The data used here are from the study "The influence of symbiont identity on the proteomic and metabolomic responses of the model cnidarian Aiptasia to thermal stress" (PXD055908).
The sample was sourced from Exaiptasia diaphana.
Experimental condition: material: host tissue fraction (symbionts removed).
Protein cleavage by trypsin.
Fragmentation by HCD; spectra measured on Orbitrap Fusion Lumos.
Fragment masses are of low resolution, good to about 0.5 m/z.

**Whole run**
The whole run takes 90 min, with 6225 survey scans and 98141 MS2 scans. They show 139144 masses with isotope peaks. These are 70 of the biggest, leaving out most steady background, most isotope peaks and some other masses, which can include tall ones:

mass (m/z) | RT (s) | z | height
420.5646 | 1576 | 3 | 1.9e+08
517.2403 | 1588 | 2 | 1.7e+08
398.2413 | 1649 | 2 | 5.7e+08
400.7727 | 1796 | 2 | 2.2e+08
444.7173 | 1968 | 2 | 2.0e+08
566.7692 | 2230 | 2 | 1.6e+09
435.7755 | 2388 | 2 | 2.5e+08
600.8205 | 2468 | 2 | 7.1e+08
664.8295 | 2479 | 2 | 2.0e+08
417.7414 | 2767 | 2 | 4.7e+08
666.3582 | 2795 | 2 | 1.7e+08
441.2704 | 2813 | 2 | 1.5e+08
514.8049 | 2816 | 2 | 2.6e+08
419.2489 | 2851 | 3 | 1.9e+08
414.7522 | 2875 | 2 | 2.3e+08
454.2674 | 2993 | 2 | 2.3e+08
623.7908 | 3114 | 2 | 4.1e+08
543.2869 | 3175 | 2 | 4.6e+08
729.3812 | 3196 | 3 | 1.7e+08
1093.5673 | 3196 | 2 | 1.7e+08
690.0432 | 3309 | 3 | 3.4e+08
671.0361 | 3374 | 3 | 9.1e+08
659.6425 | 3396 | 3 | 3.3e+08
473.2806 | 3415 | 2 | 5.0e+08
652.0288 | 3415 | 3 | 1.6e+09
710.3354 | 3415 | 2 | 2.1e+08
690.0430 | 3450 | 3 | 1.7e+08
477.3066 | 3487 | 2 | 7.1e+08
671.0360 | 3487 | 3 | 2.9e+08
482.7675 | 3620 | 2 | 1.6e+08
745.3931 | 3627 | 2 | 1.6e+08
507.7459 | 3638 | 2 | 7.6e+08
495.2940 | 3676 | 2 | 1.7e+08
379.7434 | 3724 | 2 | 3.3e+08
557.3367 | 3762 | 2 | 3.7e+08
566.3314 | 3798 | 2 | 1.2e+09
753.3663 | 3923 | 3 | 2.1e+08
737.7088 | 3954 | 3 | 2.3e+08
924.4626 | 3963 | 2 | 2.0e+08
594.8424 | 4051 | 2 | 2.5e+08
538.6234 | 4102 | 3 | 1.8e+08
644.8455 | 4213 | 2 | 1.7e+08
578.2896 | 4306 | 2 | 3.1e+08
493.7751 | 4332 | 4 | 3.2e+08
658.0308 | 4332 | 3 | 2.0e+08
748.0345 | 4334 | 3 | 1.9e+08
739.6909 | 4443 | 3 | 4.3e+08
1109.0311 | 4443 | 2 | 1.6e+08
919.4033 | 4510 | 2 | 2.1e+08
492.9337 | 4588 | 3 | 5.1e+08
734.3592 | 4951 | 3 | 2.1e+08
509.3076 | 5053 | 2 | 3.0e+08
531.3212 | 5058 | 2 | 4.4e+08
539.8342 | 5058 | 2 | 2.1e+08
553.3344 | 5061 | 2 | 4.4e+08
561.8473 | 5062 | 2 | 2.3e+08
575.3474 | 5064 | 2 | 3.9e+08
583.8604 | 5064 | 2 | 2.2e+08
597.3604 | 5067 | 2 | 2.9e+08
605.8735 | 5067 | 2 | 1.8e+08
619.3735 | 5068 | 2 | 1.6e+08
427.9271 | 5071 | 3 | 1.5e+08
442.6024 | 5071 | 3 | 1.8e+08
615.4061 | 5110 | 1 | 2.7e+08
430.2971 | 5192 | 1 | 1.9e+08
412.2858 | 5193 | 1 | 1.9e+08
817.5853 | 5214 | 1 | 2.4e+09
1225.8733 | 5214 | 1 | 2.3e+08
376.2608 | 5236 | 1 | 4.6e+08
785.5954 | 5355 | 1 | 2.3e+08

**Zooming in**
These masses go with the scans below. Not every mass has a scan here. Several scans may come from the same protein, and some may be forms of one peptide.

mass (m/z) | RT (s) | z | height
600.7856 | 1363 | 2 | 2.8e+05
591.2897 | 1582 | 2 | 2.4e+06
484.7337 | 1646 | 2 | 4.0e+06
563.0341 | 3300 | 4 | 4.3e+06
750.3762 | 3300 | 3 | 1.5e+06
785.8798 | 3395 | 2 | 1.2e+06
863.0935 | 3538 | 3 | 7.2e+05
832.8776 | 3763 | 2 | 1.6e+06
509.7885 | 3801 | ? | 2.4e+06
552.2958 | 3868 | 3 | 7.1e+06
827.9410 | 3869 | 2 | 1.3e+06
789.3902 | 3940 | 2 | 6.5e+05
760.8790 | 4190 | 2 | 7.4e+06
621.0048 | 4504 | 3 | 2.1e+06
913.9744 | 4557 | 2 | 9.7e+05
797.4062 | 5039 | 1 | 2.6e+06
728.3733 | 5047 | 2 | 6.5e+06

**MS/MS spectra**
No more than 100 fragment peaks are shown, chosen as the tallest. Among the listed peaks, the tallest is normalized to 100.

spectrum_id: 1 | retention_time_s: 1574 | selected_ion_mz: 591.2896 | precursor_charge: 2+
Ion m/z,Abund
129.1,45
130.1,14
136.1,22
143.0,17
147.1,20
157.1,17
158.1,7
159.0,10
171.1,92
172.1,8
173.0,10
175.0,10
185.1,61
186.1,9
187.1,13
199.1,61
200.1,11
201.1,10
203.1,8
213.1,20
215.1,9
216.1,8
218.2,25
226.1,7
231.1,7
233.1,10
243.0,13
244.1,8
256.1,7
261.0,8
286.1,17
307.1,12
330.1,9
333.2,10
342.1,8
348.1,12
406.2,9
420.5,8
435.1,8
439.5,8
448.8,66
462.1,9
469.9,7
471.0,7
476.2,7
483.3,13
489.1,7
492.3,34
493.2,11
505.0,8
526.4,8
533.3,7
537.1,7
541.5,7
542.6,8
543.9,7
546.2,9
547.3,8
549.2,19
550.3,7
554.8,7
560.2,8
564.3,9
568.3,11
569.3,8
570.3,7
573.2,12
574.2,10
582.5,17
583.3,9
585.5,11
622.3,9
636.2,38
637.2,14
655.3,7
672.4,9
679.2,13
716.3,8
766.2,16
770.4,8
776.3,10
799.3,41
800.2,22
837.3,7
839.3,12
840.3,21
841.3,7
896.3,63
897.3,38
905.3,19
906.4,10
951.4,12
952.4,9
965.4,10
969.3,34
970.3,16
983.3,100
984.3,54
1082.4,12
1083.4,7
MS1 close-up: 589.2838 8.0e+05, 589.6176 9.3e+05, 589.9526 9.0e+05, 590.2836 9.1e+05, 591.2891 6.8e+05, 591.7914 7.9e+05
Assigned peaks:
147.1  y_1
218.2  y_2
333.2  y_3
462.1  y_4
549.2  y_5
636.2  y_6
799.3  y_7
896.3  y_8
448.8  y_8++
983.3  y_9
492.3  y_9++
1082.4  y_10
199.1  b_2
286.1  b_3
546.2  b_5
129.1  y_1-H2O
965.4  y_9-H2O
171.1  a_2
582.5  p-H2O++
136.1  imm Y
550.3  y_5 iso1
637.2  y_6 iso1
800.2  y_7 iso1
897.3  y_8 iso1
984.3  y_9 iso1
1083.4  y_10 iso1
Ranked matches:
1) VVSPYSSEDAK (confident, 99%)
Protein: Pyruvate dehydrogenase E1 component subunit beta (A0A913XGR4)

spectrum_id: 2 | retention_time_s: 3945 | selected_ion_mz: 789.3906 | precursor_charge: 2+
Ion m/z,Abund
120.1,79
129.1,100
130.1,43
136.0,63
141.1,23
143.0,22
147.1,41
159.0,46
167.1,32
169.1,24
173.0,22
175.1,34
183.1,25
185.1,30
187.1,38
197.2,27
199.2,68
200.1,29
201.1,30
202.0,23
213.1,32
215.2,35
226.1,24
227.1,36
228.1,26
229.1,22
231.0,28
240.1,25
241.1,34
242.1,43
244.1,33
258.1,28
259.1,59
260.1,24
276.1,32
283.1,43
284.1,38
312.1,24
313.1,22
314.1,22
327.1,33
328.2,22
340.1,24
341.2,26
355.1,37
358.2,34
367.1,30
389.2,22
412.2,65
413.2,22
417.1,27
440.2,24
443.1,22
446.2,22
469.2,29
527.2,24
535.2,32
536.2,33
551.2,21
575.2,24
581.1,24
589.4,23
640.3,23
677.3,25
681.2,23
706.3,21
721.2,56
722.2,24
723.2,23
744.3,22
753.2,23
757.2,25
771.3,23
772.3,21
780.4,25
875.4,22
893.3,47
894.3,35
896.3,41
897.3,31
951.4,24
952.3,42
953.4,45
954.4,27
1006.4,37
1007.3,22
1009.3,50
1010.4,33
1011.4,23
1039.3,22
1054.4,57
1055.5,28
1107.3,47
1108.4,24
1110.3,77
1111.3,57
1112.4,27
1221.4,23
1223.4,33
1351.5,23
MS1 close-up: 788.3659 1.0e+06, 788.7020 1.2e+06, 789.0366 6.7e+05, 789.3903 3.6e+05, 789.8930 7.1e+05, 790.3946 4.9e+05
Assigned peaks:
147.1  y_1
721.2  y_6
893.3  y_7
1006.4  y_8
1107.3  y_9
259.1  b_2
358.2  b_3
129.1  y_1-H2O
340.1  b_3-H2O
231.0  a_2
443.1  a_4
780.4  p-H2O++
120.1  imm F
722.2  y_6 iso1
1007.3  y_8 iso1
1108.4  y_9 iso1
Ranked matches:
1) EEVLTLD[Carbamidomethyl]PTNFDK (possible, 40%)
Protein: protein disulfide-isomerase (A0A913Y074), if the peptide is right

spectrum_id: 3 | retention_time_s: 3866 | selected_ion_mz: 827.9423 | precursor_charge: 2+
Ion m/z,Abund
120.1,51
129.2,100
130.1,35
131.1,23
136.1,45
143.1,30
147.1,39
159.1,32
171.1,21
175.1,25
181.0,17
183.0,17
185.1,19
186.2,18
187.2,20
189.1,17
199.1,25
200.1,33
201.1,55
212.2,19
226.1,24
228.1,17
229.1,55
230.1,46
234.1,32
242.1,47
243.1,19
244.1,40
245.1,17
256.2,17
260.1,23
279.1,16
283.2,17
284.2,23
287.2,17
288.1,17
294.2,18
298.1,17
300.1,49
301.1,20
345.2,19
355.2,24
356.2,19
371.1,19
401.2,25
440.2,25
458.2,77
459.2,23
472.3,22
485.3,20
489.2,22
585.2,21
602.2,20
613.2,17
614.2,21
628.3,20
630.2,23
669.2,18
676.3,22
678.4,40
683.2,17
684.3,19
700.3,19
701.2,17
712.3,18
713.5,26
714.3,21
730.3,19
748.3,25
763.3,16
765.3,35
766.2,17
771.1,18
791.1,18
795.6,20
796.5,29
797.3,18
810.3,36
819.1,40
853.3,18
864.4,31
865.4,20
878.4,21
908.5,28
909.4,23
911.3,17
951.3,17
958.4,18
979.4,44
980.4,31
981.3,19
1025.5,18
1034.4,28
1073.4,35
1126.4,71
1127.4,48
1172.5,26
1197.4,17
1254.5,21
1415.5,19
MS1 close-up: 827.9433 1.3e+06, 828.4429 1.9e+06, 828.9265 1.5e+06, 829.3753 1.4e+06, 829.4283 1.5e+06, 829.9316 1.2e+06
Assigned peaks:
147.1  y_1
260.1  y_2
458.2  y_4
678.4  y_6
765.3  y_7
864.4  y_8
979.4  y_9
1126.4  y_10
1254.5  y_11
229.1  b_2
300.1  b_3
401.2  b_4
676.3  b_6
1034.4  b_10
1197.4  b_11
129.2  y_1-H2O
242.1  y_2-H2O
440.2  y_4-H2O
748.3  y_7-NH3
201.1  a_2
819.1  p-H2O++
120.1  imm F
136.1  imm Y
459.2  y_4 iso1
766.2  y_7 iso1
865.4  y_8 iso1
980.4  y_9 iso1
1127.4  y_10 iso1
Ranked matches:
1) DLATKFDVSGYPTIK (confident, 99%)
Protein: protein disulfide-isomerase (A0A913Y074)

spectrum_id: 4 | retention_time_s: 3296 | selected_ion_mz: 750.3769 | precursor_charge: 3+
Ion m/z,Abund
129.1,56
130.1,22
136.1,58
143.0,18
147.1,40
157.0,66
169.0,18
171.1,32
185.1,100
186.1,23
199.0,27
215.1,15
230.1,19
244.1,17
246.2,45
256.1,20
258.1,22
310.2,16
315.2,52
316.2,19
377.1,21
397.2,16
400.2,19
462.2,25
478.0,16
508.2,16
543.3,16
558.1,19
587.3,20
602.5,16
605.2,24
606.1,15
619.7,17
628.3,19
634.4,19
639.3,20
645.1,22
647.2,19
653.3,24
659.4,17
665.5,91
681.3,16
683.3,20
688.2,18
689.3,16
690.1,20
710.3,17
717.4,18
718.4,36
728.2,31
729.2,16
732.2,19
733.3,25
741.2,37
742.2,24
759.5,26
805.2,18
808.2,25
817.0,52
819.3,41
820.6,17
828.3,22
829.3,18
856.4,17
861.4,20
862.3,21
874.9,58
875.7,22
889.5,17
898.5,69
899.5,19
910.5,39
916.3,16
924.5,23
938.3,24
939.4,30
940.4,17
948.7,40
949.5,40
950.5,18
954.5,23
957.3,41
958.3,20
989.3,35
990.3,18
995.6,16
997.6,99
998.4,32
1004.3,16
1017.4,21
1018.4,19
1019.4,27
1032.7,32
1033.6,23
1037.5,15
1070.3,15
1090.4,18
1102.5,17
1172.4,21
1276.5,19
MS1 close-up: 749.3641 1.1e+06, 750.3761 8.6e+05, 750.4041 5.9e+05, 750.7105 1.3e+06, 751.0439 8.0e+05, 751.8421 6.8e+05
Assigned peaks:
147.1  y_1
246.2  y_2
728.2  y_6
856.4  y_7
1019.4  y_8
1090.4  y_9
1276.5  y_11
759.5  y_13++
817.0  y_14++
898.5  y_15++
948.7  y_16++
997.6  y_17++
665.5  y_17+++
185.1  b_2
256.1  b_3
732.2  b_7
129.1  y_1-H2O
710.3  y_6-H2O
157.0  a_2
136.1  imm Y
729.2  y_6 iso1
Ranked matches:
1) ALAPTYDQLGEAYKHTEDVK (confident, 99%)
Protein: protein disulfide-isomerase (A0A913Y074)

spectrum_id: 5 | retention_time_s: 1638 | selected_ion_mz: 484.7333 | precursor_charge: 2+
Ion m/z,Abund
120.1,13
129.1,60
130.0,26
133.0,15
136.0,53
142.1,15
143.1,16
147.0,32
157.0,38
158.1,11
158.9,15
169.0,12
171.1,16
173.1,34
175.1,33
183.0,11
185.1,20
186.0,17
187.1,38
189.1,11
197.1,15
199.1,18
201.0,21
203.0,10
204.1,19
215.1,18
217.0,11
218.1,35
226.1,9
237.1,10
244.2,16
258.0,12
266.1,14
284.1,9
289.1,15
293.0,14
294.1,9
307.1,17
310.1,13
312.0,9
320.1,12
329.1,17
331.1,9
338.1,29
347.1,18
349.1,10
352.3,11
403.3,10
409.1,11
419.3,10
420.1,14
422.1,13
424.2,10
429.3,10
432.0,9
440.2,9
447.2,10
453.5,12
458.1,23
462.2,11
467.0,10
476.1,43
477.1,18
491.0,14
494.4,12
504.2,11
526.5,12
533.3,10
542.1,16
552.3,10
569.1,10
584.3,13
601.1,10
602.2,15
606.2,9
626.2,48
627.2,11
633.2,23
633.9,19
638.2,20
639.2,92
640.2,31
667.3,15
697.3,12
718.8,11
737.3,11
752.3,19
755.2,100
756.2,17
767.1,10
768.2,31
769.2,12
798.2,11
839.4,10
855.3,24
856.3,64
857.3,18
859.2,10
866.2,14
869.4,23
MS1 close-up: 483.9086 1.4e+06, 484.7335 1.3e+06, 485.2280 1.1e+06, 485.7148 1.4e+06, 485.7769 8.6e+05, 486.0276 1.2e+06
Assigned peaks:
147.0  y_1
218.1  y_2
347.1  y_3
476.1  y_4
639.2  y_5
752.3  y_6
839.4  y_7
217.0  b_2
129.1  y_1-H2O
201.0  y_2-NH3
329.1  y_3-H2O
458.1  y_4-H2O
199.1  b_2-H2O
312.0  b_3-H2O
189.1  a_2
136.0  imm Y
477.1  y_4 iso1
640.2  y_5 iso1
Ranked matches:
1) ESIYEEAK (confident, 98%)
Protein: protein disulfide-isomerase (A0A913Y074)

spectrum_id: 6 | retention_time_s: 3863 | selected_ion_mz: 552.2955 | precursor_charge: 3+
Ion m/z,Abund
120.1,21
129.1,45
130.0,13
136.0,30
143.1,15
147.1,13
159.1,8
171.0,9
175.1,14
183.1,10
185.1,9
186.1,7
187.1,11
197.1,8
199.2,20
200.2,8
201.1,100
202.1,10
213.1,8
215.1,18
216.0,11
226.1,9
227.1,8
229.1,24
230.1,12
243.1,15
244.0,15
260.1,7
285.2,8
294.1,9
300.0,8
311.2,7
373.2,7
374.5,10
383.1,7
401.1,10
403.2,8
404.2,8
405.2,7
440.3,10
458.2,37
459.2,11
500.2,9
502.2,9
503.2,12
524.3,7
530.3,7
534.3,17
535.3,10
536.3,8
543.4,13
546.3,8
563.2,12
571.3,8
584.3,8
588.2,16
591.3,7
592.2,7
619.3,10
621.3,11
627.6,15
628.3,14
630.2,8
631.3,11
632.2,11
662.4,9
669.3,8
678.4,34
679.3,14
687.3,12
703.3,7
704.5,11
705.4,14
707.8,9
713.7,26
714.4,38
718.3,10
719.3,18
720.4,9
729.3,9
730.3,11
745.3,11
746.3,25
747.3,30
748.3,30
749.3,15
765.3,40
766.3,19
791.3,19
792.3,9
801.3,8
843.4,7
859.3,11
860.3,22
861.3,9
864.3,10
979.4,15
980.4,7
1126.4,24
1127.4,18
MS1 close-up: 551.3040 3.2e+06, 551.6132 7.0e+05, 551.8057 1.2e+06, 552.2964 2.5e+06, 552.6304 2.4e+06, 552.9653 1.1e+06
Same neutral mass as scan 3, in a different charge state and at about the same time. Shared peaks include that scan's b_2, b_3, b_4, y_1, y_2, y_4, y_7 and y_9.
Assigned peaks:
147.1  y_1
260.1  y_2
458.2  y_4
621.3  y_5
311.2  y_5++
765.3  y_7
979.4  y_9
229.1  b_2
300.0  b_3
401.1  b_4
791.3  b_7
129.1  y_1-H2O
243.1  y_2-NH3
440.3  y_4-H2O
669.3  y_12-H2O++
201.1  a_2
373.2  a_4
678.4  y_6 or y_12++
546.3  p-H2O+++
120.1  imm F
136.0  imm Y
459.2  y_4 iso1
766.3  y_7 iso1
792.3  b_7 iso1
980.4  y_9 iso1
Ranked matches:
1) DLATKFDVSGYPTIK (confident, 99%)
Protein: protein disulfide-isomerase (A0A913Y074)

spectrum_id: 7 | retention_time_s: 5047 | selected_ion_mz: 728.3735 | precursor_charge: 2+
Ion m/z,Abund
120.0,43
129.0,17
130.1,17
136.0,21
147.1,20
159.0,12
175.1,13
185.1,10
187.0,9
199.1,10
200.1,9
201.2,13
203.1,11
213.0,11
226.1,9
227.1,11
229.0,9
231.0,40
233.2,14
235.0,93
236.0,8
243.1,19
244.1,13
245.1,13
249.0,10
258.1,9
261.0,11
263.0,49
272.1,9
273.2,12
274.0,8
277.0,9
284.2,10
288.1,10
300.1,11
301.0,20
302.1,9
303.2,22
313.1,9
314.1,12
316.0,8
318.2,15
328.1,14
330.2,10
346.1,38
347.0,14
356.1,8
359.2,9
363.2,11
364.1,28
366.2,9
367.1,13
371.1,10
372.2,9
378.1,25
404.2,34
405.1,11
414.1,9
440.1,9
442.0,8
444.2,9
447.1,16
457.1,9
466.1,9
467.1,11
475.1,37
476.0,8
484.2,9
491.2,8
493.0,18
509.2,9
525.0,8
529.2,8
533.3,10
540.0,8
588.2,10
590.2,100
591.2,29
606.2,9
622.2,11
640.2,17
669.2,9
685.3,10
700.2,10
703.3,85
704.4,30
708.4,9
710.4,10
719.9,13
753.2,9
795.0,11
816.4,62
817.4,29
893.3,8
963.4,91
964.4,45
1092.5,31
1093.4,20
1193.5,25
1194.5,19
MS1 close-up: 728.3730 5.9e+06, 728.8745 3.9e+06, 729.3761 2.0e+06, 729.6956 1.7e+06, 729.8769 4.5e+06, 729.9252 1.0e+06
Assigned peaks:
147.1  y_1
303.2  y_3
404.2  y_4
533.3  y_5
590.2  y_6
703.3  y_7
816.4  y_8
963.4  y_9
1092.5  y_10
1193.5  y_11
263.0  b_2
364.1  b_3
493.0  b_4
640.2  b_5
753.2  b_6
129.0  y_1-H2O
130.1  y_1-NH3
229.0  y_2-NH3
685.3  y_7-H2O
245.1  b_2-H2O
346.1  b_3-H2O
475.1  b_4-H2O
622.2  b_5-H2O
235.0  a_2
120.0  imm F
405.1  y_4 iso1
476.0  b_4-H2O iso1
591.2  y_6 iso1
704.4  y_7 iso1
817.4  y_8 iso1
964.4  y_9 iso1
1093.4  y_10 iso1
1194.5  y_11 iso1
Ranked matches:
1) DFTEFILGETGVK (confident, 99%)
Protein: protein disulfide-isomerase (A0A913Y074)

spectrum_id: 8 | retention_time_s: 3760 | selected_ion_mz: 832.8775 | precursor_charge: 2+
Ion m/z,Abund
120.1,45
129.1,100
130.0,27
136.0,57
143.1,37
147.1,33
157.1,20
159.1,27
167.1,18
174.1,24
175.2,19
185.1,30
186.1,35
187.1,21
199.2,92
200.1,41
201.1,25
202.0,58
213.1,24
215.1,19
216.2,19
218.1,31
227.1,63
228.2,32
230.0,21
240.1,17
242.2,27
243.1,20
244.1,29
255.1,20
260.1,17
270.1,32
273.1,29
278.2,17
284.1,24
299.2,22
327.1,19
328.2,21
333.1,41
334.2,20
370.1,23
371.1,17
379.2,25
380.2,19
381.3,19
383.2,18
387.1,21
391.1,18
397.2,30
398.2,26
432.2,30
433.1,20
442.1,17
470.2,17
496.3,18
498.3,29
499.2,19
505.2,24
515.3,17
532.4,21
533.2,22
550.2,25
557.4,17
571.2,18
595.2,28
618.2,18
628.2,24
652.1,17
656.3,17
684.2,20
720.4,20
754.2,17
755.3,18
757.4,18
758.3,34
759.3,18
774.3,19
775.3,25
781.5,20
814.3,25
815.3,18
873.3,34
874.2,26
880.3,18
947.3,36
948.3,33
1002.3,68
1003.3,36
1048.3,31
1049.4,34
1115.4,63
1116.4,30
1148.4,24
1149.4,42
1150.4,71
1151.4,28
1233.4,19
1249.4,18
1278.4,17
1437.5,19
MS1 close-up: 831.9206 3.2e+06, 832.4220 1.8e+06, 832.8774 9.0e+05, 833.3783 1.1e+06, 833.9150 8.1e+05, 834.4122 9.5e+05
Assigned peaks:
147.1  y_1
218.1  y_2
333.1  y_3
432.2  y_4
595.2  y_5
758.3  y_6
873.3  y_7
1002.3  y_8
1115.4  y_9
202.0  b_2
273.1  b_3
387.1  b_4
550.2  b_5
1233.4  b_10
129.1  y_1-H2O
185.1  b_2-NH3
255.1  b_3-H2O
370.1  b_4-NH3
533.2  b_5-NH3
774.3  b_7-H2O
775.3  b_7-NH3
174.1  a_2
136.0  imm Y
759.3  y_6 iso1
1003.3  y_8 iso1
1116.4  y_9 iso1
Ranked matches:
1) NSANYLEDYYVDAK (confident, 99%)
Protein: DOMON domain-containing protein (A0A913WWV2)

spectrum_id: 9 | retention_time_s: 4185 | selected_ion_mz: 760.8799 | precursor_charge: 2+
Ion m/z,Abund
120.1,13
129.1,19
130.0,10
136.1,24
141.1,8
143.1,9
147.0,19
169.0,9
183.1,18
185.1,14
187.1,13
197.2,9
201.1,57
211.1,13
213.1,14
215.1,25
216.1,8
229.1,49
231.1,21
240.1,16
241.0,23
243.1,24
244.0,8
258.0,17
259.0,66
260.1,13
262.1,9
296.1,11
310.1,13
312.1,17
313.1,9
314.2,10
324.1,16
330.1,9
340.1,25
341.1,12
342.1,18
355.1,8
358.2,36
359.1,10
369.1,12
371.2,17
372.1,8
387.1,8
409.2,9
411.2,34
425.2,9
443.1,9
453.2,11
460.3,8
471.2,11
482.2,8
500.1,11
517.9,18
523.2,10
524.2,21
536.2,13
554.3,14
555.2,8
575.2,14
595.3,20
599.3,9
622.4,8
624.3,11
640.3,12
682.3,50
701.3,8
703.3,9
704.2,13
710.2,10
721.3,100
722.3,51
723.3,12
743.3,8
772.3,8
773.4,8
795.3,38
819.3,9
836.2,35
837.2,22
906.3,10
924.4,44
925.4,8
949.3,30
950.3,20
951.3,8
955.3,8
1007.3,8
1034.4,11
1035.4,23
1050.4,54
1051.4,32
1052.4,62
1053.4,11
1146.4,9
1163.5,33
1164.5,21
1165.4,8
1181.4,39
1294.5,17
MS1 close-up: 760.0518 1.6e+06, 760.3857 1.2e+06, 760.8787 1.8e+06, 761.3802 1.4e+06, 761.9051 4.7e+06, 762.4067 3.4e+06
Assigned peaks:
147.0  y_1
262.1  y_2
409.2  y_3
523.2  y_4
624.3  y_5
721.3  y_6
836.2  y_7
949.3  y_8
1050.4  y_9
1163.5  y_10
259.0  b_2
358.2  b_3
471.2  b_4
703.3  y_6-H2O
819.3  y_7-NH3
241.0  b_2-H2O
340.1  b_3-H2O
453.2  b_4-H2O
554.3  b_5-H2O
231.1  a_2
330.1  a_3
443.1  a_4
120.1  imm F
359.1  b_3 iso1
722.3  y_6 iso1
837.2  y_7 iso1
950.3  y_8 iso1
1051.4  y_9 iso1
1164.5  y_10 iso1
Ranked matches:
1) EEVLTLDPTNFDK (confident, 99%)
Protein: protein disulfide-isomerase (A0A913Y074)

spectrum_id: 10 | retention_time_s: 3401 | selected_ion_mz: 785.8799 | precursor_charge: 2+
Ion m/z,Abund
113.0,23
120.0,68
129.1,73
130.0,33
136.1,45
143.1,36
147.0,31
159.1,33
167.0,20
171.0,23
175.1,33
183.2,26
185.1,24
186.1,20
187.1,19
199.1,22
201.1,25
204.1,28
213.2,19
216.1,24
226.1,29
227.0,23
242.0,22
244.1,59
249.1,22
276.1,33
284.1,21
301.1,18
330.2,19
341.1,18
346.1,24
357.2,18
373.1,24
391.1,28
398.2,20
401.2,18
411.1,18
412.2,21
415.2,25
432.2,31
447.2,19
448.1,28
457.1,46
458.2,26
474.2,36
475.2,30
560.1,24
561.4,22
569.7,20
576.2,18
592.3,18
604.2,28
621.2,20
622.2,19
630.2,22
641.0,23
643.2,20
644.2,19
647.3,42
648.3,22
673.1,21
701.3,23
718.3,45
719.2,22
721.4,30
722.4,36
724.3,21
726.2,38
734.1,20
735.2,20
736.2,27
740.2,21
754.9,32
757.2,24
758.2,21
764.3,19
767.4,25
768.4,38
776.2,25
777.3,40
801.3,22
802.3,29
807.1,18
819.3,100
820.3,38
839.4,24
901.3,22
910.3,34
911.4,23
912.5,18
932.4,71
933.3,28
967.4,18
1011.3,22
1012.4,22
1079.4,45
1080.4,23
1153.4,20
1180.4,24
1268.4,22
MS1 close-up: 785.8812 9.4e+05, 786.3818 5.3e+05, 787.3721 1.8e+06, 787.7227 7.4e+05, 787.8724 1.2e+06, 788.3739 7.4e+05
Assigned peaks:
147.0  y_1
204.1  y_2
432.2  y_4
560.1  y_5
647.3  y_6
718.3  y_7
819.3  y_8
932.4  y_9
1079.4  y_10
1180.4  y_11
244.1  b_2
391.1  b_3
1011.3  b_9
129.1  y_1-H2O
301.1  y_3-NH3
415.2  y_4-NH3
630.2  y_6-NH3
801.3  y_8-H2O
802.3  y_8-NH3
226.1  b_2-H2O
373.1  b_3-H2O
474.2  b_4-H2O
621.2  b_5-H2O
735.2  b_6-NH3
216.1  a_2
724.3  a_6
777.3  p-H2O++
120.0  imm F
648.3  y_6 iso1
719.2  y_7 iso1
820.3  y_8 iso1
933.3  y_9 iso1
1080.4  y_10 iso1
Ranked matches:
1) QDFTFITASQNNGK (confident, 99%)
Protein: DOMON domain-containing protein (A0A913WWV2)

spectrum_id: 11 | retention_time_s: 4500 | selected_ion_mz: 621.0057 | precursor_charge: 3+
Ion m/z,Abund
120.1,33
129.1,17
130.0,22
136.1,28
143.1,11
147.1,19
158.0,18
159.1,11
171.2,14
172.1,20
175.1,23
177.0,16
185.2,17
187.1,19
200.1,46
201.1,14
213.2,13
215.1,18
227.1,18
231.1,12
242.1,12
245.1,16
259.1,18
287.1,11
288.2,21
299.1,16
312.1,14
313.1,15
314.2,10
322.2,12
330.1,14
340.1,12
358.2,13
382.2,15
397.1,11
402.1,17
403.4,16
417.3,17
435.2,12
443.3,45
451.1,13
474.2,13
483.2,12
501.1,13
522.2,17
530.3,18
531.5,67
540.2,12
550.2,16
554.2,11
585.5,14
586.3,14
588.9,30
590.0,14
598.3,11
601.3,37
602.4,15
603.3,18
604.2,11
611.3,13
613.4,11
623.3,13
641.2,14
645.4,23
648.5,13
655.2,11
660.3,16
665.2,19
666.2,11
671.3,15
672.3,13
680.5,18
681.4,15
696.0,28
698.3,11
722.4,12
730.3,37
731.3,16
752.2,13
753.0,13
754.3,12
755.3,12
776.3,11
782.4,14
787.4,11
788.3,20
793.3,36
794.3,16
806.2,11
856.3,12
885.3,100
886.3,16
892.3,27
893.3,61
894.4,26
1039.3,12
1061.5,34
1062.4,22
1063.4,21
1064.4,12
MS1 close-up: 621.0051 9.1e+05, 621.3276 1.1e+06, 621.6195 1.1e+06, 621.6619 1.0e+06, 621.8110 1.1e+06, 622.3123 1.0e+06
Relative to scan 9, the neutral mass is about 340.25 Da heavier. The peaks in common include scan 9's b_2, b_3 and y_1. Shifted by that mass: scan 9's y_6 to 1061.5 (y_9 here).
Assigned peaks:
147.1  y_1
1061.5  y_9
531.5  y_9++
588.9  y_10++
645.4  y_11++
696.0  y_12++
259.1  b_2
358.2  b_3
340.1  b_3-H2O
554.2  b_5-H2O
782.4  b_7-H2O
231.1  a_2
330.1  a_3
120.1  imm F
1062.4  y_9 iso1
Ranked matches:
1) EEVLTLDPTNFDKIVK (confident, 99%)
Protein: protein disulfide-isomerase (A0A913Y074)

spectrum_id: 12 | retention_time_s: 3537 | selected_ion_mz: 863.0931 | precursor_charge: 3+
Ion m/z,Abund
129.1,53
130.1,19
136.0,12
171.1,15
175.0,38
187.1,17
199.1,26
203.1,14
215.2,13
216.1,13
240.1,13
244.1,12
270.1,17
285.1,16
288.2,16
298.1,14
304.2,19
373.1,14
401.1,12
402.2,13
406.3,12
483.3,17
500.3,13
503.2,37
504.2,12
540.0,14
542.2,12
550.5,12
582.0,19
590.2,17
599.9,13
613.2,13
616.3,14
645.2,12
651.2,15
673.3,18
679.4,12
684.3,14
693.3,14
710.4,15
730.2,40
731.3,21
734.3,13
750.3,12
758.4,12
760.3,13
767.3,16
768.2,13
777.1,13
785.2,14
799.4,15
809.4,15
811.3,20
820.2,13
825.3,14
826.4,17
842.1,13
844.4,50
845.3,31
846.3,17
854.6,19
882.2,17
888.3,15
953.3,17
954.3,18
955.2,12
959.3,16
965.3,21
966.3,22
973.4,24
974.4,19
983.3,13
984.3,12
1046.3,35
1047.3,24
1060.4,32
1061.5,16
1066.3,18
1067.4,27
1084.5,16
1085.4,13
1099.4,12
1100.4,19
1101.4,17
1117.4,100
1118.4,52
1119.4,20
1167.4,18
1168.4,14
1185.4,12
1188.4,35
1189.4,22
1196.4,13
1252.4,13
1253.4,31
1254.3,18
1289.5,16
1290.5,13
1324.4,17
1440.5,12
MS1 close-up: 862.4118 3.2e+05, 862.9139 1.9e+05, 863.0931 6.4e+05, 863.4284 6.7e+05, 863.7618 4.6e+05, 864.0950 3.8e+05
Assigned peaks:
175.0  y_1
288.2  y_2
402.2  y_3
503.2  y_4
616.3  y_5
673.3  y_6
730.2  y_7
844.4  y_8
973.4  y_9
1060.4  y_10
1117.4  y_11
1188.4  y_12
1289.5  y_13
645.2  y_13++
203.1  b_2
401.1  b_4
613.2  b_6
1185.4  b_12
270.1  y_2-H2O
1099.4  y_11-H2O
1100.4  y_11-NH3
1067.4  b_11-NH3
1167.4  b_12-H2O
373.1  a_4
1084.5  b_11 or b_23-H2O++
504.2  y_4 iso1
731.3  y_7 iso1
845.3  y_8 iso1
974.4  y_9 iso1
1061.5  y_10 iso1
1118.4  y_11 iso1
1189.4  y_12 iso1
1290.5  y_13 iso1
Ranked matches:
1) TTPTPDNTNAATITAGSENGGITNLR (confident, 99%)
Protein: DOMON domain-containing protein (A0A913WWV2)

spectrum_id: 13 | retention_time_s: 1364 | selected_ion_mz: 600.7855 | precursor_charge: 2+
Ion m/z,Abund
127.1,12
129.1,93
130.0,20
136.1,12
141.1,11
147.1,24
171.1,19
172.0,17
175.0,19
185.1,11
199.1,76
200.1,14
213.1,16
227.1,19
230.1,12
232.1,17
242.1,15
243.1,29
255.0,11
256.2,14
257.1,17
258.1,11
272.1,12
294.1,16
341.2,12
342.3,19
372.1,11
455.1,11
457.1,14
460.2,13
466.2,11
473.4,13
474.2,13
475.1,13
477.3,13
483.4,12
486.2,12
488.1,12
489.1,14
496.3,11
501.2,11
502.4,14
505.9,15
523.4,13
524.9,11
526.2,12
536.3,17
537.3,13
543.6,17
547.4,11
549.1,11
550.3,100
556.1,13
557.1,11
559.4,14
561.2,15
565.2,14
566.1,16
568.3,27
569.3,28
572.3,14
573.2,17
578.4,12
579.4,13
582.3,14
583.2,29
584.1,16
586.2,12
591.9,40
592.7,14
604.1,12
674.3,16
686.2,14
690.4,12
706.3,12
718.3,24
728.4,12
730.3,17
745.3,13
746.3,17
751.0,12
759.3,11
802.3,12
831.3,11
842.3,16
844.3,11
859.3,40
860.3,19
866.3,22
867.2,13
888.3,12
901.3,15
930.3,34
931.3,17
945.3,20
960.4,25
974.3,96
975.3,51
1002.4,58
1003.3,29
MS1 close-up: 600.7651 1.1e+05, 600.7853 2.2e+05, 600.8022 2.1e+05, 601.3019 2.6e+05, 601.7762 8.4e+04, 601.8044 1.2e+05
Assigned peaks:
175.0  y_1
232.1  y_2
489.1  y_4
604.1  y_5
718.3  y_6
831.3  y_7
888.3  y_8
945.3  y_9
1002.4  y_10
550.3  y_11++
199.1  b_2
256.2  b_3
586.2  y_5-H2O
171.1  a_2
591.9  p-H2O++
1003.3  y_10 iso1
Ranked matches:
1) TPGGGLNDE[Carbamidomethyl]AGR (likely, 65%)
2) TPGGGLND[Carbamidomethyl]EAGR (unlikely, 5%)
The peaks do not settle the modification site.
Protein: protein disulfide-isomerase (A0A913Y074), if the peptide is right

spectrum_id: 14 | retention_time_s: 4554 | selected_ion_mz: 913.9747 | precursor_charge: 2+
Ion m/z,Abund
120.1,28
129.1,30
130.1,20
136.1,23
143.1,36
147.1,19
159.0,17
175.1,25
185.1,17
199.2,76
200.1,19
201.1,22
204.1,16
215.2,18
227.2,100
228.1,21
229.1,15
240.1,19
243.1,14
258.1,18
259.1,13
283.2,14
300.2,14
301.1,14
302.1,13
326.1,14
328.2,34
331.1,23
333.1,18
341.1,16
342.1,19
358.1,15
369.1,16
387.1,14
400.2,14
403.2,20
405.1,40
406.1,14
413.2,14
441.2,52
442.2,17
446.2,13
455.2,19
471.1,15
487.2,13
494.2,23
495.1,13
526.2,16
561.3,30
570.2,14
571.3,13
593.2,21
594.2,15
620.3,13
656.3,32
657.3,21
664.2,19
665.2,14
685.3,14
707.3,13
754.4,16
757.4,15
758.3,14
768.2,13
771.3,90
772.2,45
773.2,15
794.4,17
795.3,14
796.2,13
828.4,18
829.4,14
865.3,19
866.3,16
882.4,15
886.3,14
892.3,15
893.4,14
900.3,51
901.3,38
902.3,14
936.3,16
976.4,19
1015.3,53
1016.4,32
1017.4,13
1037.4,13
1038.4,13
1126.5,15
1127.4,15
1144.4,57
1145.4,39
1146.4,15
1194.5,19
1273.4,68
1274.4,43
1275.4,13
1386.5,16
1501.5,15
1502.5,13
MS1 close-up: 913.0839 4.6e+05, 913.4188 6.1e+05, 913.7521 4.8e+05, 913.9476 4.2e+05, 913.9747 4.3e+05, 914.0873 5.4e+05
Assigned peaks:
175.1  y_1
405.1  y_3
561.3  y_5
771.3  y_7
900.3  y_8
1015.3  y_9
1144.4  y_10
1273.4  y_11
1386.5  y_12
1501.5  y_13
227.2  b_2
326.1  b_3
441.2  b_4
387.1  y_3-H2O
487.2  y_4-NH3
656.3  y_6-H2O
754.4  y_7-NH3
1127.4  y_10-NH3
794.4  b_7-H2O
199.2  a_2
413.2  a_4
526.2  a_5
406.1  y_3 iso1
442.2  b_4 iso1
772.2  y_7 iso1
901.3  y_8 iso1
1016.4  y_9 iso1
1145.4  y_10 iso1
1274.4  y_11 iso1
1502.5  y_13 iso1
Ranked matches:
1) LLVDIEEDEPLGVTER (confident, 99%)
Protein: AP-1 complex subunit gamma (A0A913YN27)

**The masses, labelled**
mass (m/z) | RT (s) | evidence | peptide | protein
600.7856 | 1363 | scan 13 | TPGGGLNDE[Carbamidomethyl]AGR (uncertain) | protein disulfide-isomerase (A0A913Y074), if the peptide is right
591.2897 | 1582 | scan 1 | VVSPYSSEDAK | Pyruvate dehydrogenase E1 component subunit beta (A0A913XGR4)
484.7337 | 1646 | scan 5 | ESIYEEAK | protein disulfide-isomerase (A0A913Y074)
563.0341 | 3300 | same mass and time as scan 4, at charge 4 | ALAPTYDQLGEAYKHTEDVK | protein disulfide-isomerase (A0A913Y074)
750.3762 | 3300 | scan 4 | ALAPTYDQLGEAYKHTEDVK | protein disulfide-isomerase (A0A913Y074)
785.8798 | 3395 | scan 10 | QDFTFITASQNNGK | DOMON domain-containing protein (A0A913WWV2)
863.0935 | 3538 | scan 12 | TTPTPDNTNAATITAGSENGGITNLR | DOMON domain-containing protein (A0A913WWV2)
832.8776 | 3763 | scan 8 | NSANYLEDYYVDAK | DOMON domain-containing protein (A0A913WWV2)
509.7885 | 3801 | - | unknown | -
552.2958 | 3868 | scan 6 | DLATKFDVSGYPTIK | protein disulfide-isomerase (A0A913Y074)
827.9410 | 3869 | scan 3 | DLATKFDVSGYPTIK | protein disulfide-isomerase (A0A913Y074)
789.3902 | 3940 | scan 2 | EEVLTLD[Carbamidomethyl]PTNFDK (only a guess) | protein disulfide-isomerase (A0A913Y074), if the peptide is right
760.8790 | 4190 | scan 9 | EEVLTLDPTNFDK | protein disulfide-isomerase (A0A913Y074)
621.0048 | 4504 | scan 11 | EEVLTLDPTNFDKIVK | protein disulfide-isomerase (A0A913Y074)
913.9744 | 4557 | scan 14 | LLVDIEEDEPLGVTER | AP-1 complex subunit gamma (A0A913YN27)
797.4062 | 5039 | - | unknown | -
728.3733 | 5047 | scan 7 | DFTEFILGETGVK | protein disulfide-isomerase (A0A913Y074)

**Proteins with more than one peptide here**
- Scans 3, 4, 5, 6, 7, 9 and 11: 6 peptides of protein disulfide-isomerase (A0A913Y074). These scans cover residues 60-79, 90-104, 124-136, 144-159 and 287-294 of its 365 residues. Scans 2 and 13 may belong here too.
- Scans 8, 10 and 12: 3 peptides of DOMON domain-containing protein (A0A913WWV2). These scans cover residues 77-116 and 311-324 of its 414 residues.